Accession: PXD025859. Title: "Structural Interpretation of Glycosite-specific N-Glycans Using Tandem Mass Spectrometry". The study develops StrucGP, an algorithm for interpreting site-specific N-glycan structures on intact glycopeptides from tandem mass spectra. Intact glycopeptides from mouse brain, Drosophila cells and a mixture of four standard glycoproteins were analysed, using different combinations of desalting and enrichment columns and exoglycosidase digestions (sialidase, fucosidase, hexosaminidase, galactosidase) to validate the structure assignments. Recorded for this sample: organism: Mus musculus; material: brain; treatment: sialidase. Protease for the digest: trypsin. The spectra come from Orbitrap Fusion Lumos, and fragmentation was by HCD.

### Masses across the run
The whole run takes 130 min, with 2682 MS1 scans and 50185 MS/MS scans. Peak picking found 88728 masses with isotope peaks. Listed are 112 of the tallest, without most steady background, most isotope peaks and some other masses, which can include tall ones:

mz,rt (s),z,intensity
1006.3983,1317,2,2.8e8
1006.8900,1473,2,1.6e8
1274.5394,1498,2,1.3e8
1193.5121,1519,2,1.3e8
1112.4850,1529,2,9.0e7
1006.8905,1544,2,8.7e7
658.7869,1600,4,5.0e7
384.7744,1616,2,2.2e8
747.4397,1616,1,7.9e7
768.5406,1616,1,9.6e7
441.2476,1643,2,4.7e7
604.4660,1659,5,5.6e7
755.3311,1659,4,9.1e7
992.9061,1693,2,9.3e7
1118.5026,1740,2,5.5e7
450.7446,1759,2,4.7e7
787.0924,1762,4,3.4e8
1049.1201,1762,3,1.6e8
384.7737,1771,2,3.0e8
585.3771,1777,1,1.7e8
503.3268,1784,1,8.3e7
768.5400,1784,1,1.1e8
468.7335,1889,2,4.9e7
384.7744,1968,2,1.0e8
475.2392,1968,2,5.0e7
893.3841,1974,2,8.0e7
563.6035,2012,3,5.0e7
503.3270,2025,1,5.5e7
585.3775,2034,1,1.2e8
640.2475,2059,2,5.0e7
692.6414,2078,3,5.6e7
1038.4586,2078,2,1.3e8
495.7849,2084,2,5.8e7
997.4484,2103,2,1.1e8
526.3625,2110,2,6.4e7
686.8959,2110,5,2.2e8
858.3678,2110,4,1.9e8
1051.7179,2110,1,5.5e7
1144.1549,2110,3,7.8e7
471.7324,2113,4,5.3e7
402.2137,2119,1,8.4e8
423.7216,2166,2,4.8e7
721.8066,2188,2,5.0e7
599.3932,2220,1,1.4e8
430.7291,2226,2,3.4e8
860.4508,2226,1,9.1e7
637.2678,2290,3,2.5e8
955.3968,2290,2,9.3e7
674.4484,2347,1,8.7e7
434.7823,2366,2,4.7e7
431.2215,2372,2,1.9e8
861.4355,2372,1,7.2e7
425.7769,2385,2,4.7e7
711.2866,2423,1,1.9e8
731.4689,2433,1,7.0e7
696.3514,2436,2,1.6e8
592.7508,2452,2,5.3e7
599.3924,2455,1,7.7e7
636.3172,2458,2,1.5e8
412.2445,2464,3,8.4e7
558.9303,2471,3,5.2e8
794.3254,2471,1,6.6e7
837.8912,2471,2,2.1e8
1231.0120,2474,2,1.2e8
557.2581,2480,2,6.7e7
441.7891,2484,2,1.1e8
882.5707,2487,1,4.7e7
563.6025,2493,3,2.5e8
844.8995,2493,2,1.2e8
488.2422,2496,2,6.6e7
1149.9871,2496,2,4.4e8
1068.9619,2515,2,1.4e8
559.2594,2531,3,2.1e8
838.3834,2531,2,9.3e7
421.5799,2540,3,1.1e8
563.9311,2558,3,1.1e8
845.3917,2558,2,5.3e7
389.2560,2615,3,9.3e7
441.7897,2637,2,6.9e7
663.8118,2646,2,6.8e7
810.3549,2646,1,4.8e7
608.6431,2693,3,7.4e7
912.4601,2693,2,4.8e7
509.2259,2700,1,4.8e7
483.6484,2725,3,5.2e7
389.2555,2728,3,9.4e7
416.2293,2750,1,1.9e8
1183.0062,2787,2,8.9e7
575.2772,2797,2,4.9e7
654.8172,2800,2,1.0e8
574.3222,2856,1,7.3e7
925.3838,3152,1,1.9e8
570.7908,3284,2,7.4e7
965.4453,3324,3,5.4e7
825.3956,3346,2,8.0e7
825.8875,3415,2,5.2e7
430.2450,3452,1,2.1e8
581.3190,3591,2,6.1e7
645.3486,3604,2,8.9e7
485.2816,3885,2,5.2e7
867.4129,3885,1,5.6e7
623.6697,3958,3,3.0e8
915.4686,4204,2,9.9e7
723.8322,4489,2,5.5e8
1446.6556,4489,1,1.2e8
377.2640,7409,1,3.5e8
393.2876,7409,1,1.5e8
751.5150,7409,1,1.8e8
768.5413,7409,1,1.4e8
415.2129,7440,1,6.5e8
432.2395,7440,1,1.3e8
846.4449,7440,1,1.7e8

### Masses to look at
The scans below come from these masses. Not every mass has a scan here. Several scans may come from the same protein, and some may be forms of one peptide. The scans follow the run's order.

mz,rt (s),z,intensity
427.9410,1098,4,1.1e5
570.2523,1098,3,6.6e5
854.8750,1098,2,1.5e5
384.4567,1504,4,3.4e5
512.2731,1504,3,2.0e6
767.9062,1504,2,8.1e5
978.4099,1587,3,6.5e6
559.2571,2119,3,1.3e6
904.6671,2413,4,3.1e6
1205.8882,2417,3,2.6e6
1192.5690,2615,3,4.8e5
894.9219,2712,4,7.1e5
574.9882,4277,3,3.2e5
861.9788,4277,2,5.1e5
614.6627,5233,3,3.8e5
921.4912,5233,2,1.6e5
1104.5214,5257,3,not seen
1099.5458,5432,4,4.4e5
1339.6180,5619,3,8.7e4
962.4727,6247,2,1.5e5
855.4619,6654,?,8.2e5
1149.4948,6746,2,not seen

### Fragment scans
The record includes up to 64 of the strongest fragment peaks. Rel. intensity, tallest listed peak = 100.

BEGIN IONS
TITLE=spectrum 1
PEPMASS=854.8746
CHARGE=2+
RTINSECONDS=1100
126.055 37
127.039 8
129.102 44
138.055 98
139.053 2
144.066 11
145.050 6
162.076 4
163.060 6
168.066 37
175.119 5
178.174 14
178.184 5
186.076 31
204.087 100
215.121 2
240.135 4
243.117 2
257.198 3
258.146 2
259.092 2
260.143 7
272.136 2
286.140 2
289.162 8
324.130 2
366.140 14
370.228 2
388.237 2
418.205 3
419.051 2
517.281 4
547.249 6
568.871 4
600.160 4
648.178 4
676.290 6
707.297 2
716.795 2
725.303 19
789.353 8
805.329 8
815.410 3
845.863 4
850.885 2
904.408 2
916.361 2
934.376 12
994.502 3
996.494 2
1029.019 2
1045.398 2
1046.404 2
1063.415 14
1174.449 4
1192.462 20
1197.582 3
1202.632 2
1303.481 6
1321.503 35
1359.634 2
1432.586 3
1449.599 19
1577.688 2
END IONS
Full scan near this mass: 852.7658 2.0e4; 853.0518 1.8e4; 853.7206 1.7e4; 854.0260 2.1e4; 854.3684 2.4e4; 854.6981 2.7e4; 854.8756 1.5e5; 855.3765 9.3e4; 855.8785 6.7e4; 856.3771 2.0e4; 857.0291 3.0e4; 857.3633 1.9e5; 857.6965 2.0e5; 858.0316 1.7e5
Best candidate: MKKEEEEEEEENR, probability 0.99
Peak labels: y1 at 175.119 | b2-NH3 at 243.117 | b2 at 260.143 | y2-NH3 at 272.136 | y2 at 289.162 | b3-H2O at 370.228 | b3 at 388.237 | y3 at 418.205 | b4 at 517.281 | y4 at 547.249 | y5 at 676.290 | y11-NH3++ at 716.795 | y11++ at 725.303 | y12++ at 789.353 | y6 at 805.329 | prec-H2O++ at 845.863 | b7 at 904.408 | y7-H2O at 916.361 | y7 at 934.376 | y8-H2O at 1045.398 | y8-H2O M+1 at 1046.404 | y8 at 1063.415 | y9-H2O at 1174.449 | y9 at 1192.462 | y10 at 1321.503 | y11 at 1449.599 | y12 at 1577.688

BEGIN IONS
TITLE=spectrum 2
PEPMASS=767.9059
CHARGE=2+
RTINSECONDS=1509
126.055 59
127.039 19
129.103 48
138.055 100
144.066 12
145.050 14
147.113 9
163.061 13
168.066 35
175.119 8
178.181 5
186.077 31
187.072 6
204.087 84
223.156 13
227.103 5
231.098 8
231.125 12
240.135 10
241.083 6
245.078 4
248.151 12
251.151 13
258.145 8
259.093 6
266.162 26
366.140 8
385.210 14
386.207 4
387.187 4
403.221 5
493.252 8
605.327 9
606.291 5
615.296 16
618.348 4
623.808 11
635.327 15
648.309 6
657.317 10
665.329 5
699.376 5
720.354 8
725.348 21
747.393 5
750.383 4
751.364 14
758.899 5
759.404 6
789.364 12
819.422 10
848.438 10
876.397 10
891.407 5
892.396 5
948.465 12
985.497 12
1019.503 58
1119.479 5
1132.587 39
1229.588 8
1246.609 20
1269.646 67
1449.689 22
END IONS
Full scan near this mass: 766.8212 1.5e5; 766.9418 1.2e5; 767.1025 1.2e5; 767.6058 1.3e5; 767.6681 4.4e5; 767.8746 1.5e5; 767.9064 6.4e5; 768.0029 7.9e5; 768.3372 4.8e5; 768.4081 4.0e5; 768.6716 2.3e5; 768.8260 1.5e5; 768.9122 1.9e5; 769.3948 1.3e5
Best candidate: HKHIAEVSQ[Deamidated]EVTR, probability 0.95
Peak labels: y1 at 175.119 | b2-H2O at 248.151 | b2 at 266.162 | b3-H2O at 385.210 | internal-AEVS at 387.187 | b3 at 403.221 | y11++ at 635.327 | y12++ at 699.376 | y6 at 720.354 | prec-H2O++ at 758.899 | prec-H2O++ M+1 at 759.404 | y7 at 819.422 | y8 at 948.465 | y9 at 1019.503 | y10 at 1132.587 | y11 at 1269.646

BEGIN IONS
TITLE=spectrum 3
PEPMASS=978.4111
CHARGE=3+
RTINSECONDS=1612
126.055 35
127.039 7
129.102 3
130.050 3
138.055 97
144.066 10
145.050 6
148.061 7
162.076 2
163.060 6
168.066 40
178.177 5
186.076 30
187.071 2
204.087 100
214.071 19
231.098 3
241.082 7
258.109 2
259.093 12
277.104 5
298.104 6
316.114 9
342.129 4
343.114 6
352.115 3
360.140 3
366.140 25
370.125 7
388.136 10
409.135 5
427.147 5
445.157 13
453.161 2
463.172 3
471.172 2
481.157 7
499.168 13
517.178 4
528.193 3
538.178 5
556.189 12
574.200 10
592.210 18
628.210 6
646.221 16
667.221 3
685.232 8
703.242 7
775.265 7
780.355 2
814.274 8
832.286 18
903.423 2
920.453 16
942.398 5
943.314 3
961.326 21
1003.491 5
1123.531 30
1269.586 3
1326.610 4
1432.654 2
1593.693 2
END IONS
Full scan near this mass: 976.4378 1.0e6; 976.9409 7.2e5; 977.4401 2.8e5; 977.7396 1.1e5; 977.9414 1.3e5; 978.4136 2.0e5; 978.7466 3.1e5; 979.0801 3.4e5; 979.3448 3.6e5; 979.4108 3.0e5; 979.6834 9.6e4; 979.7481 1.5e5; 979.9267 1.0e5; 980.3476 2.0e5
Best candidate: EEEEEEEENRM[Oxidation]SEEAEKQYQQNK with an M+2 precursor, probability 0.30; EEEEEEEENRM[Oxidation]SEEAEKQYQQN[Deamidated]K with an M+1 precursor, probability 0.15; EEEEEEEEN[Deamidated]RM[Oxidation]SEEAEKQYQQNK with an M+1 precursor, probability 0.05; none of these, probability 0.50
Peak labels for the leading candidate: y1-H2O at 129.102 | a2 at 231.098 | b2-H2O at 241.082 | b2 at 259.093 | a3 at 360.140 | b3-H2O at 370.125 | b3 at 388.136 | b4-H2O at 499.168 | b4 at 517.178 | b5-H2O at 628.210 | b5 at 646.221 | b6 at 775.265

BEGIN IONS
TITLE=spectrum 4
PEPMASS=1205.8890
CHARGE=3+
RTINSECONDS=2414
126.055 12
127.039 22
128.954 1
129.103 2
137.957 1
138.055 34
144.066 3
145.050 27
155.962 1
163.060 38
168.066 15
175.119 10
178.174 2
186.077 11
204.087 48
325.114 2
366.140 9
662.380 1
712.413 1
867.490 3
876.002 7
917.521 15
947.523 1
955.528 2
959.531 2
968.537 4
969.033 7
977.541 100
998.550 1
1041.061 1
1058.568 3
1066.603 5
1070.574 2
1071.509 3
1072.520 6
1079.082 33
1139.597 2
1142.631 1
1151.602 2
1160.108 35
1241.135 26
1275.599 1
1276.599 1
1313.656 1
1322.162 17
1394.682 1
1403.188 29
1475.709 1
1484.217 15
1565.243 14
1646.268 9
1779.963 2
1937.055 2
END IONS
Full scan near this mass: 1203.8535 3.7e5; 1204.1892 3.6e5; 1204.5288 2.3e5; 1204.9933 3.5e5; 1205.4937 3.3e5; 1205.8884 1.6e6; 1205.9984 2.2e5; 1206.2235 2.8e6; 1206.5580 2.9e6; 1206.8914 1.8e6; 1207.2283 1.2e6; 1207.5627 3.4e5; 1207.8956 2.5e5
Best candidate: LTNVTRPTGVVTSLHR with an N-glycan of about 1865 Da, composition not settled, probability 0.90
Peak labels: HexNAc fragment oxonium at 138.055 | HexNAc fragment oxonium at 144.066 | HexNAc-2H2O oxonium at 168.066 | y1 at 175.119 | HexNAc-H2O oxonium at 186.077 | HexNAc oxonium at 204.087 | HexHexNAc oxonium at 366.140 | y12++ at 662.380 | y6 at 712.413 | Y0++ at 876.002 | Y1++ at 977.541 | y10 at 1066.603 | Y2++ at 1079.082 | Y3++ at 1160.108 | Y4++ at 1241.135 | Y5++ at 1322.162

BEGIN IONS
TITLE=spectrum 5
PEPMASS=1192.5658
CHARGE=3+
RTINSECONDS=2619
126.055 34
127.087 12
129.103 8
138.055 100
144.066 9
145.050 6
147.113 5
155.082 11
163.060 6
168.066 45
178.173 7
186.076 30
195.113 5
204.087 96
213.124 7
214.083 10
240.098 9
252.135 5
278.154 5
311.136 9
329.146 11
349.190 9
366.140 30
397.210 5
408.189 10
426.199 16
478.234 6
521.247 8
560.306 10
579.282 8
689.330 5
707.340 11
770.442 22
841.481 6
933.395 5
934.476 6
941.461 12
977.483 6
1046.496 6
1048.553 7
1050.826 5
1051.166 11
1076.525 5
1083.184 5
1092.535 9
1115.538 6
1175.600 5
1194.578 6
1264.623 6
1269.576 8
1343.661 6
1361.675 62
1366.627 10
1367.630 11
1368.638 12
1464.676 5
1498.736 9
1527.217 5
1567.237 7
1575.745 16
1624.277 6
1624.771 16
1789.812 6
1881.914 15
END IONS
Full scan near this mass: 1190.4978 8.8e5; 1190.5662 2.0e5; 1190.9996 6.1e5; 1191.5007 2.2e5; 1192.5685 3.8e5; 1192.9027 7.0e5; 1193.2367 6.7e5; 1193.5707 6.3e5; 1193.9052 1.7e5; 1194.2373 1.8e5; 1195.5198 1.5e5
Best candidate: SSGPPPPSGSSGSEAAAGAAAPASQHPATGTGAVQTEAMK, probability 0.90
Peak labels: y1-H2O at 129.103 | y1 at 147.113 | b3-H2O at 214.083 | internal-GPP at 252.135 | y2 at 278.154 | b4-H2O at 311.136 | b4 at 329.146 | y3 at 349.190 | b5-H2O at 408.189 | b5 at 426.199 | y4 at 478.234 | internal-PASQH at 521.247 | y5 at 579.282 | b8-H2O at 689.330 | b8 at 707.340 | y9 at 934.476 | y19++ at 941.461 | y23++ at 1076.525 | y11 at 1092.535 | y37+++ at 1115.538 | y13 at 1264.623 | y14-H2O at 1343.661 | y14 at 1361.675 | y15 at 1498.736 | y34++ at 1527.217 | y35-NH3++ at 1567.237 | y35++ at 1575.745 | y36++ at 1624.277 | y36++ M+1 at 1624.771 | y19 at 1881.914

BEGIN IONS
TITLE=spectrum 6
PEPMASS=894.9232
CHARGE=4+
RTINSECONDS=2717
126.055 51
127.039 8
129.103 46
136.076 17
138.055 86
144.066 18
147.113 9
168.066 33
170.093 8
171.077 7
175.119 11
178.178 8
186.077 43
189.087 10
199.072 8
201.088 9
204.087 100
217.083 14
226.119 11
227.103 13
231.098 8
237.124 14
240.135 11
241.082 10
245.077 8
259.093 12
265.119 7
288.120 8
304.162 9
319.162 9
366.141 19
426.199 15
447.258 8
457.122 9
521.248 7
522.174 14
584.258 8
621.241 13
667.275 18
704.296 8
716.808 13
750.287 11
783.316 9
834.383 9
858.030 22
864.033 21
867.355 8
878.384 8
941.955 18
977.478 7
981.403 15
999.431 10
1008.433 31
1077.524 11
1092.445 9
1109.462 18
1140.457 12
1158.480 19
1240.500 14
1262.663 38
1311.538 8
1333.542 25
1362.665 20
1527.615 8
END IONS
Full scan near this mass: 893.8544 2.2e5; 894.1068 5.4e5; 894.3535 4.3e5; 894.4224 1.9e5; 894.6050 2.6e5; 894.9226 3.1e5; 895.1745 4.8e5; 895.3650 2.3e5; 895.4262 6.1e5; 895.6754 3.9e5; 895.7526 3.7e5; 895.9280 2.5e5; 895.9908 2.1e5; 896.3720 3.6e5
Best candidate: SSGPPPPSGSSGSEAAAGAAAPASQHPATGTGAVQ[Deamidated]TEAMK, probability 0.40; none of these, probability 0.60
Peak labels: y1-H2O at 129.103 | y1 at 147.113 | b5 at 426.199 | y19++ at 941.955 | y20++ at 977.478 | y14 at 1362.665

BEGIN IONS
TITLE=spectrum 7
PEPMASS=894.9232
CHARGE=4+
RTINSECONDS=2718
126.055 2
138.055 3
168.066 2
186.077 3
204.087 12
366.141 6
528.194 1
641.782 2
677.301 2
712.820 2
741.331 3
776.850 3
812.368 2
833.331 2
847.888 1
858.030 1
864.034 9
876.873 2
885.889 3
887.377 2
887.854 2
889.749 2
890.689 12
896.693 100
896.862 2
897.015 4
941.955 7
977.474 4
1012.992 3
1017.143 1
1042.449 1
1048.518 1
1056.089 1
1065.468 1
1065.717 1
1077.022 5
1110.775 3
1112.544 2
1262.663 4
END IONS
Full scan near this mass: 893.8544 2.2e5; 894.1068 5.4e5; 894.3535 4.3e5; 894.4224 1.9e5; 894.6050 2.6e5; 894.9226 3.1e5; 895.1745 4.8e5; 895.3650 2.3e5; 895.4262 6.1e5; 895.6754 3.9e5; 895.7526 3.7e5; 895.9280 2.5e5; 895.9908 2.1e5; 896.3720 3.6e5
Best candidate: SSGPPPPSGSSGSEAAAGAAAPASQ[Deamidated]HPATGTGAVQTEAMK, probability 0.25; SSGPPPPSGSSGSEAAAGAAAPASQHPATGTGAVQ[Deamidated]TEAMK, probability 0.25; none of these, probability 0.50
Peak labels for the leading candidate: y19++ at 941.955 | y20++ at 977.474 | y21++ at 1012.992 | y22++ at 1048.518 | y23++ at 1077.022 | y24++ at 1112.544

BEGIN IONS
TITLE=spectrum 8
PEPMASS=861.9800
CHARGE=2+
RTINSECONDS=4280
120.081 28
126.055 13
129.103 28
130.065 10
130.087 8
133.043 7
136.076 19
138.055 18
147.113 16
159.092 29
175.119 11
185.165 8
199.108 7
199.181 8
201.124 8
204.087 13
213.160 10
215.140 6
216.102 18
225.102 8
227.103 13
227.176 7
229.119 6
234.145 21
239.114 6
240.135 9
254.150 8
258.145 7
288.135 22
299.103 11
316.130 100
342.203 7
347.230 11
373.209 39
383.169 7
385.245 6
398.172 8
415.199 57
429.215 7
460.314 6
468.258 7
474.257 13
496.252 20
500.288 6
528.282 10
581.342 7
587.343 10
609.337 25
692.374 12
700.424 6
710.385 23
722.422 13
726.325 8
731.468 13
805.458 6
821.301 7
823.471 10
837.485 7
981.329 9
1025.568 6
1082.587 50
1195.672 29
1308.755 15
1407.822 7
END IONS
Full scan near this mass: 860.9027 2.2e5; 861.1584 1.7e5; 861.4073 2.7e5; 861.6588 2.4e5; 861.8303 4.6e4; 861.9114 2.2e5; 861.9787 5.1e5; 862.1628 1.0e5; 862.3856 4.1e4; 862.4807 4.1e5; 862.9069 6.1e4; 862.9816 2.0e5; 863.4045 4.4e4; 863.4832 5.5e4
Best candidate: WEVLIGSTHILTPQ[Deamidated]K, probability 0.98
Peak labels: y1-H2O at 129.103 | y1-NH3 at 130.087 | y1 at 147.113 | imm(W) at 159.092 | internal-VL-CO at 185.165 | internal-TP at 199.108 | internal-LI-CO at 199.181 | internal-EV-CO at 201.124 | internal-VL at 213.160 | internal-LT at 215.140 | internal-PQ[Deamidated] at 227.103 | internal-LI at 227.176 | internal-EV at 229.119 | internal-TH at 239.114 | y2-H2O at 258.145 | a2 at 288.135 | b2 at 316.130 | internal-EVL at 342.203 | y3 at 373.209 | internal-GSTH at 383.169 | b3 at 415.199 | y4 at 474.257 | a4 at 500.288 | b4 at 528.282 | y5 at 587.343 | y6 at 700.424 | y7 at 837.485 | y9 at 1025.568 | y10 at 1082.587 | y11 at 1195.672 | y12 at 1308.755 | y13 at 1407.822

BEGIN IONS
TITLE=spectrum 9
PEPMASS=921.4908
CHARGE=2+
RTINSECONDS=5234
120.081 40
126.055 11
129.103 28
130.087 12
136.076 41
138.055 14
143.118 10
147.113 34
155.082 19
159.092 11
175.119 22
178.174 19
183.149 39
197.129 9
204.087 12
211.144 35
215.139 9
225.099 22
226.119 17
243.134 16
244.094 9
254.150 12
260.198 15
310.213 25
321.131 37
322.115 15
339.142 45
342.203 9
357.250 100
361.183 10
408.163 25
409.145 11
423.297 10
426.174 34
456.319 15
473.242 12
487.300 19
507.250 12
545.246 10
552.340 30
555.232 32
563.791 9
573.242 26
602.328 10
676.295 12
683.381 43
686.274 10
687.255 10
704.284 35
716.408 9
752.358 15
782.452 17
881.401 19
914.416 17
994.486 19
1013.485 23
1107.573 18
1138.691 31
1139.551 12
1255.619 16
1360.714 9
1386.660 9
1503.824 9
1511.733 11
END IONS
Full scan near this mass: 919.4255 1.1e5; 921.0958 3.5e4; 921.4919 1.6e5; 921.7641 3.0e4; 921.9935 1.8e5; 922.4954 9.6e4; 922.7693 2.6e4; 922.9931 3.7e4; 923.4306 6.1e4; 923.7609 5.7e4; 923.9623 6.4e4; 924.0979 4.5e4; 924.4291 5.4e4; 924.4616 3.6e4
Best candidate: SNHSFMPIVLEMVPLK, probability 0.99
Peak labels: imm(F) at 120.081 | y1-H2O at 129.103 | y1-NH3 at 130.087 | y1 at 147.113 | internal-PI-CO at 183.149 | internal-VP at 197.129 | internal-PI at 211.144 | internal-LE-CO at 215.139 | internal-HS at 225.099 | internal-LE at 243.134 | y2 at 260.198 | internal-PIV at 310.213 | b3-H2O at 321.131 | b3-NH3 at 322.115 | b3 at 339.142 | internal-VLE at 342.203 | y3 at 357.250 | b4-H2O at 408.163 | b4-NH3 at 409.145 | internal-PIVL at 423.297 | b4 at 426.174 | y4 at 456.319 | internal-VLEM at 473.242 | b9++ at 507.250 | a5 at 545.246 | internal-PIVLE at 552.340 | b5-H2O at 555.232 | b10++ at 563.791 | b5 at 573.242 | internal-PIVLEM at 683.381 | b6-H2O at 686.274 | b6-NH3 at 687.255 | b6 at 704.284 | y6 at 716.408 | b8 at 914.416 | b9 at 1013.485 | y10 at 1138.691 | b11 at 1255.619 | b12 at 1386.660 | y13 at 1503.824

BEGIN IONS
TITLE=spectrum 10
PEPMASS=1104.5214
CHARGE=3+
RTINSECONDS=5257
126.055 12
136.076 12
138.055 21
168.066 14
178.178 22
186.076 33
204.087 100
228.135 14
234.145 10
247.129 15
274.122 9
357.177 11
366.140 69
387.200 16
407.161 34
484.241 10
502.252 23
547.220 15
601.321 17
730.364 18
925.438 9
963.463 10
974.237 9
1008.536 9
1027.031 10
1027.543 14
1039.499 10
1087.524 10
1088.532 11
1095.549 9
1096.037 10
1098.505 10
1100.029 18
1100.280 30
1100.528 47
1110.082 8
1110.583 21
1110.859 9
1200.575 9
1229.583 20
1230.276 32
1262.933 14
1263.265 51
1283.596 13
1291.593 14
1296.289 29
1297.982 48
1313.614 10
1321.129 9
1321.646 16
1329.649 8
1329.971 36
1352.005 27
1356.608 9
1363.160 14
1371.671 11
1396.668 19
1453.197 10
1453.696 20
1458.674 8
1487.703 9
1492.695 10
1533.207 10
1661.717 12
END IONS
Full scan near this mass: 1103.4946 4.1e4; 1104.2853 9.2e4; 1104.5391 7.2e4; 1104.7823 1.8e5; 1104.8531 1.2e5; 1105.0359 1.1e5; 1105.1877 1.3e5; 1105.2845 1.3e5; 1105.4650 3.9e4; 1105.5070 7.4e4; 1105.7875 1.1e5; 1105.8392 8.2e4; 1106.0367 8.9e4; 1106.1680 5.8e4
Best candidate: VSDTVVEPYNATLSVHQLVENTDETYC[Carbamidomethyl]ID, probability 0.90
Peak labels: imm(Y) at 136.076 | y2 at 247.129 | y3 at 407.161 | b5-H2O at 484.241 | b5 at 502.252 | b6 at 601.321 | b7 at 730.364 | b19++ at 1027.031 | prec-H2O+++ at 1098.505 | y22++ at 1291.593 | b24++ at 1321.129 | b25-NH3++ at 1363.160 | b25++ at 1371.671 | b26++ at 1453.197 | b26++ M+1 at 1453.696 | b27++ at 1533.207

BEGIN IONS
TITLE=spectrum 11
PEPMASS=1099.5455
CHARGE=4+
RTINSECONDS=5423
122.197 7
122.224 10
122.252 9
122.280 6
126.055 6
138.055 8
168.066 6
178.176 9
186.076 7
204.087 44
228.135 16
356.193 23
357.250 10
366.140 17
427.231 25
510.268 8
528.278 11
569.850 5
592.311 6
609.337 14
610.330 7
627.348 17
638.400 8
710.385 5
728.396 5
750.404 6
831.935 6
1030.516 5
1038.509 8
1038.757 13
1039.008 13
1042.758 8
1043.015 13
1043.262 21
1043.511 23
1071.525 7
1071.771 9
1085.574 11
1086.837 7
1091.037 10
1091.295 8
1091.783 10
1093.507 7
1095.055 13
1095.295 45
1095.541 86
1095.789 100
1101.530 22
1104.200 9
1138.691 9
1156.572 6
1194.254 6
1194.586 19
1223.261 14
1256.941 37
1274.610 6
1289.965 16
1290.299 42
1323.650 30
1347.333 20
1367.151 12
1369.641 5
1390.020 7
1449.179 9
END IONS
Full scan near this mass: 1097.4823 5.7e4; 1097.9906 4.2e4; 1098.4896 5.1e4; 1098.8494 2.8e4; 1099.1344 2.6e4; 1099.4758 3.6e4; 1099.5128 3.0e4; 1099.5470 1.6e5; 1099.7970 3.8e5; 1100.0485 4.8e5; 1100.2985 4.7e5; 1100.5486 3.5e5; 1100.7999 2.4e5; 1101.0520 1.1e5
Best candidate: LNQATVTSNRPGLFYGQC[Carbamidomethyl]SEIC[Carbamidomethyl]GSNHSFMPIVLEMVPLK, probability 0.90
Peak labels: b2 at 228.135 | b3 at 356.193 | y3 at 357.250 | b4 at 427.231 | b5-H2O at 510.268 | b5 at 528.278 | y10++ at 569.850 | b6-H2O at 609.337 | b6 at 627.348 | b7-H2O at 710.385 | b7 at 728.396 | b14++ at 750.404 | b15++ at 831.935 | b19-H2O++ at 1039.008 | y37++++ at 1042.758 | y37++++ M+1 at 1043.015 | y37++++ M+2 at 1043.262 | y37++++ M+3 at 1043.511 | b10 at 1085.574 | prec-NH3++++ at 1095.295 | prec-NH3++++ M+1 at 1095.541 | prec-NH3++++ M+2 at 1095.789 | y29+++ at 1104.200 | y10 at 1138.691 | y31+++ at 1194.254 | y21++ at 1194.586 | y32+++ at 1223.261 | y33+++ at 1256.941 | y22++ at 1274.610 | y34+++ at 1289.965 | y34+++ M+1 at 1290.299 | y35+++ at 1323.650 | y36+++ at 1347.333 | y24++ at 1367.151 | y37+++ at 1390.020

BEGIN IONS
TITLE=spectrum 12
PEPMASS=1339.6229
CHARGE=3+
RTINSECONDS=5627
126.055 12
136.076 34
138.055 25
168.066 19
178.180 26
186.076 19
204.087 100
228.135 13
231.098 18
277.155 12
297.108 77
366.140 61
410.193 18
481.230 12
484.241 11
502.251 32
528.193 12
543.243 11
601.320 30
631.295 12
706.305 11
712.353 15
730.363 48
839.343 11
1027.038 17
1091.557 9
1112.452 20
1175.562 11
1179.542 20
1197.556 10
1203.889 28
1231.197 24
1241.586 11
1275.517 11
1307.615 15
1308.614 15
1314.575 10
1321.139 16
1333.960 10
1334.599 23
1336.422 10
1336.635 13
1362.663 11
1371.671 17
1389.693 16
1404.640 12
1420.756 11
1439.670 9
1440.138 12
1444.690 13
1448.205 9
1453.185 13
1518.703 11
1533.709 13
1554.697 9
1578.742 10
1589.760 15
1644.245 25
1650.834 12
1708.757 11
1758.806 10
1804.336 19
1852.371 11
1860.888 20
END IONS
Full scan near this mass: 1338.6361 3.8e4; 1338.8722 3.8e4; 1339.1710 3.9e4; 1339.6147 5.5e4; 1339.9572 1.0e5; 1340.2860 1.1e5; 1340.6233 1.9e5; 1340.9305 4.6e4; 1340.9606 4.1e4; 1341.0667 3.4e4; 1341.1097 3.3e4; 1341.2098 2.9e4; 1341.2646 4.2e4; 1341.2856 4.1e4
Relative to scan 10, the neutral mass is about 705.30 Da heavier. Recurring here: that scan's b5, b6, b7, b19++, b24++, b25++ and b26++. Moved by the same mass, divided by the ion's charge: scan 10's y3 to 1112.452 (y9 here), y22++ to 1644.245 (y28++ here).
Best candidate: VSDTVVEPYNATLSVHQLVENTDETYC[Carbamidomethyl]IDNEALYD, probability 0.90
Peak labels: imm(Y) at 136.076 | internal-ET at 231.098 | internal-LY at 277.155 | y2 at 297.108 | y3 at 410.193 | y4 at 481.230 | b5-H2O at 484.241 | b5 at 502.251 | b6 at 601.320 | y6-H2O at 706.305 | b7-H2O at 712.353 | b7 at 730.363 | y7 at 839.343 | b19++ at 1027.038 | b20++ at 1091.557 | y9 at 1112.452 | b11 at 1175.562 | y10 at 1275.517 | y22++ at 1314.575 | b24++ at 1321.139 | b25-H2O++ at 1362.663 | b25++ at 1371.671 | b13 at 1389.693 | b26-NH3++ at 1444.690 | b26++ at 1453.185 | b28++ at 1589.760 | y28++ at 1644.245 | y29++ at 1708.757 | b32++ at 1804.336 | b33-NH3++ at 1852.371 | b33++ at 1860.888

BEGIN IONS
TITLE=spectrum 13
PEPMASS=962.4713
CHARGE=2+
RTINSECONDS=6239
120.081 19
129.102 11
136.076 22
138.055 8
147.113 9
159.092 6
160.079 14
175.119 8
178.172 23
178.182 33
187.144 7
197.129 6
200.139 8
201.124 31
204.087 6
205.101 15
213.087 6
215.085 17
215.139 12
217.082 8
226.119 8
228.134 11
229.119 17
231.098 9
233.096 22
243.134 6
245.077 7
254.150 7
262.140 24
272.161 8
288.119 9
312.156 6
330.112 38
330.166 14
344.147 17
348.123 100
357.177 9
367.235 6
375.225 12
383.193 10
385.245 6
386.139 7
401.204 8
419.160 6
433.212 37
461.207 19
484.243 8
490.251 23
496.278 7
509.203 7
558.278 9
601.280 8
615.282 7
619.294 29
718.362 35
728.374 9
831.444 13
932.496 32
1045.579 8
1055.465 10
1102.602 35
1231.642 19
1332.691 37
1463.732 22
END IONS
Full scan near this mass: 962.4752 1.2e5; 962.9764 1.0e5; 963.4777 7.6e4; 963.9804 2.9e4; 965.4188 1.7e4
Best candidate: MTDIMTEGITIVEDIN[Deamidated]K, probability 0.99
Peak labels: y1-H2O at 129.102 | y1 at 147.113 | internal-IT-CO at 187.144 | internal-IT-H2O at 197.129 | internal-DI-CO at 201.124 | a2 at 205.101 | internal-TE-H2O at 213.087 | b2-H2O at 215.085 | internal-IT at 215.139 | internal-TD at 217.082 | internal-DI at 229.119 | internal-TE at 231.098 | b2 at 233.096 | internal-ED at 245.077 | internal-GIT-H2O at 254.150 | y2 at 262.140 | internal-GIT at 272.161 | internal-TEG at 288.119 | internal-TDI-H2O at 312.156 | b3-H2O at 330.112 | internal-TDI at 330.166 | internal-VED at 344.147 | b3 at 348.123 | y3 at 375.225 | internal-GITI at 385.245 | internal-TEGI at 401.204 | internal-MTEG at 419.160 | a4 at 433.212 | b4 at 461.207 | y4 at 490.251 | y5-H2O at 601.280 | y5 at 619.294 | y6 at 718.362 | y7 at 831.444 | y8 at 932.496 | y9 at 1045.579 | y10 at 1102.602 | y11 at 1231.642 | y12 at 1332.691 | y13 at 1463.732

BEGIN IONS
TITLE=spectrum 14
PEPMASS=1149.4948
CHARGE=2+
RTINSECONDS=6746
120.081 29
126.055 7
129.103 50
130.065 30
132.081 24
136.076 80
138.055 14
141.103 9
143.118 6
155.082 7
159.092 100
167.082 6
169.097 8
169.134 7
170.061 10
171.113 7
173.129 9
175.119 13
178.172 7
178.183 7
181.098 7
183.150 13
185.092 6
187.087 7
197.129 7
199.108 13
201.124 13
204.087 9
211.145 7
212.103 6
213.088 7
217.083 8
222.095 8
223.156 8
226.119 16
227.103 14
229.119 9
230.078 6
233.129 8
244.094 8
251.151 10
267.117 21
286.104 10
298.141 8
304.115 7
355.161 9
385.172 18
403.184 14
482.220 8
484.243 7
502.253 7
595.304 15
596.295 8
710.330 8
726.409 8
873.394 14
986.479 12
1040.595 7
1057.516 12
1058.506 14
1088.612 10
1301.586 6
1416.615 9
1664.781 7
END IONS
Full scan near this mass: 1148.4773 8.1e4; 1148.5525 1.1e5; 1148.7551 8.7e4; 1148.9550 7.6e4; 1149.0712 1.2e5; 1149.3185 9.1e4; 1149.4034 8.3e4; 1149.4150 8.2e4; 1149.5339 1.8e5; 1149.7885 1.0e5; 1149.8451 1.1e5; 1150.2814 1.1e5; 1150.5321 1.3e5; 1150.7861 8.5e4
Best candidate: TDETYC[Carbamidomethyl]IDNEALYDIC[Carbamidomethyl]FR, probability 0.90
Peak labels: imm(F) at 120.081 | imm(Y) at 136.076 | y1 at 175.119 | b2 at 217.083 | y3 at 482.220 | y4 at 595.304 | y5 at 710.330 | y6 at 873.394 | y7 at 986.479 | y8 at 1057.516

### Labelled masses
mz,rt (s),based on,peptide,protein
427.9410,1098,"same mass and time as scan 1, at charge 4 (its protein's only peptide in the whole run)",MKKEEEEEEEENR,FAM177A1 (rests on one peptide)
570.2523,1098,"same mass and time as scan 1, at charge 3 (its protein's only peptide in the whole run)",MKKEEEEEEEENR,FAM177A1 (rests on one peptide)
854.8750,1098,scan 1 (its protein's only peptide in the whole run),MKKEEEEEEEENR,FAM177A1 (rests on one peptide)
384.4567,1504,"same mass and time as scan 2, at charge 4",HKHIAEVSQ[Deamidated]EVTR,Stxbp1
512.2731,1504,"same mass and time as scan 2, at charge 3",HKHIAEVSQ[Deamidated]EVTR,Stxbp1
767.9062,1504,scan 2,HKHIAEVSQ[Deamidated]EVTR,Stxbp1
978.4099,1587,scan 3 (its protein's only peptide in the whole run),EEEEEEEENRM[Oxidation]SEEAEKQYQQNK with an M+2 precursor (only a guess),"FAM177A1, if the peptide is right (rests on one peptide)"
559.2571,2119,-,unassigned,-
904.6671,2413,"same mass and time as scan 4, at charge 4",LTNVTRPTGVVTSLHR plus an N-glycan near 1865 Da; its composition is open,Tenm2
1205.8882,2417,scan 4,LTNVTRPTGVVTSLHR carrying about 1865 Da of N-glycan of unsettled composition,Tenm2
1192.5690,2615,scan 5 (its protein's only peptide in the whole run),SSGPPPPSGSSGSEAAAGAAAPASQHPATGTGAVQTEAMK,Caprin1 (rests on one peptide)
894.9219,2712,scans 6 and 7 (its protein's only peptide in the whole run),SSGPPPPSGSSGSEAAAGAAAPASQHPATGTGAVQ[Deamidated]TEAMK (only a guess),"Caprin1, if the peptide is right (rests on one peptide)"
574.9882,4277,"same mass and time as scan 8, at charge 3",WEVLIGSTHILTPQ[Deamidated]K,Stxbp1
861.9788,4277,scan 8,WEVLIGSTHILTPQ[Deamidated]K,Stxbp1
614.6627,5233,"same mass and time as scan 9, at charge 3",SNHSFMPIVLEMVPLK,Mtco2
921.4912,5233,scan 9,SNHSFMPIVLEMVPLK,Mtco2
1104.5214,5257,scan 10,VSDTVVEPYNATLSVHQLVENTDETYC[Carbamidomethyl]ID,Tubb2b (or a close relative)
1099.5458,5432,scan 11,LNQATVTSNRPGLFYGQC[Carbamidomethyl]SEIC[Carbamidomethyl]GSNHSFMPIVLEMVPLK,Mtco2
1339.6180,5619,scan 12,VSDTVVEPYNATLSVHQLVENTDETYC[Carbamidomethyl]IDNEALYD,Tubb2b (or a close relative)
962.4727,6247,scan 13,MTDIMTEGITIVEDIN[Deamidated]K,Stxbp1
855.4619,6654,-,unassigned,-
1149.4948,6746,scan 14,TDETYC[Carbamidomethyl]IDNEALYDIC[Carbamidomethyl]FR,Tubb2b (or a close relative)

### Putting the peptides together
- Scans 2, 8 and 13: 3 peptides of Syntaxin-binding protein 1 (Stxbp1, O08599). These scans cover residues 47-63, 293-305 and 563-577 of its 594 residues.
- Scans 9 and 11: 2 peptides of Cytochrome c oxidase subunit 2 (Mtco2, P00405). These scans cover residues 179-217 of its 227 residues.
- Scans 10, 12 and 14: 3 peptides of Tubulin beta-2B chain (Tubb2b, Q9CWF2). These scans cover residues 175-213 of its 445 residues. Each could also come from a close relative.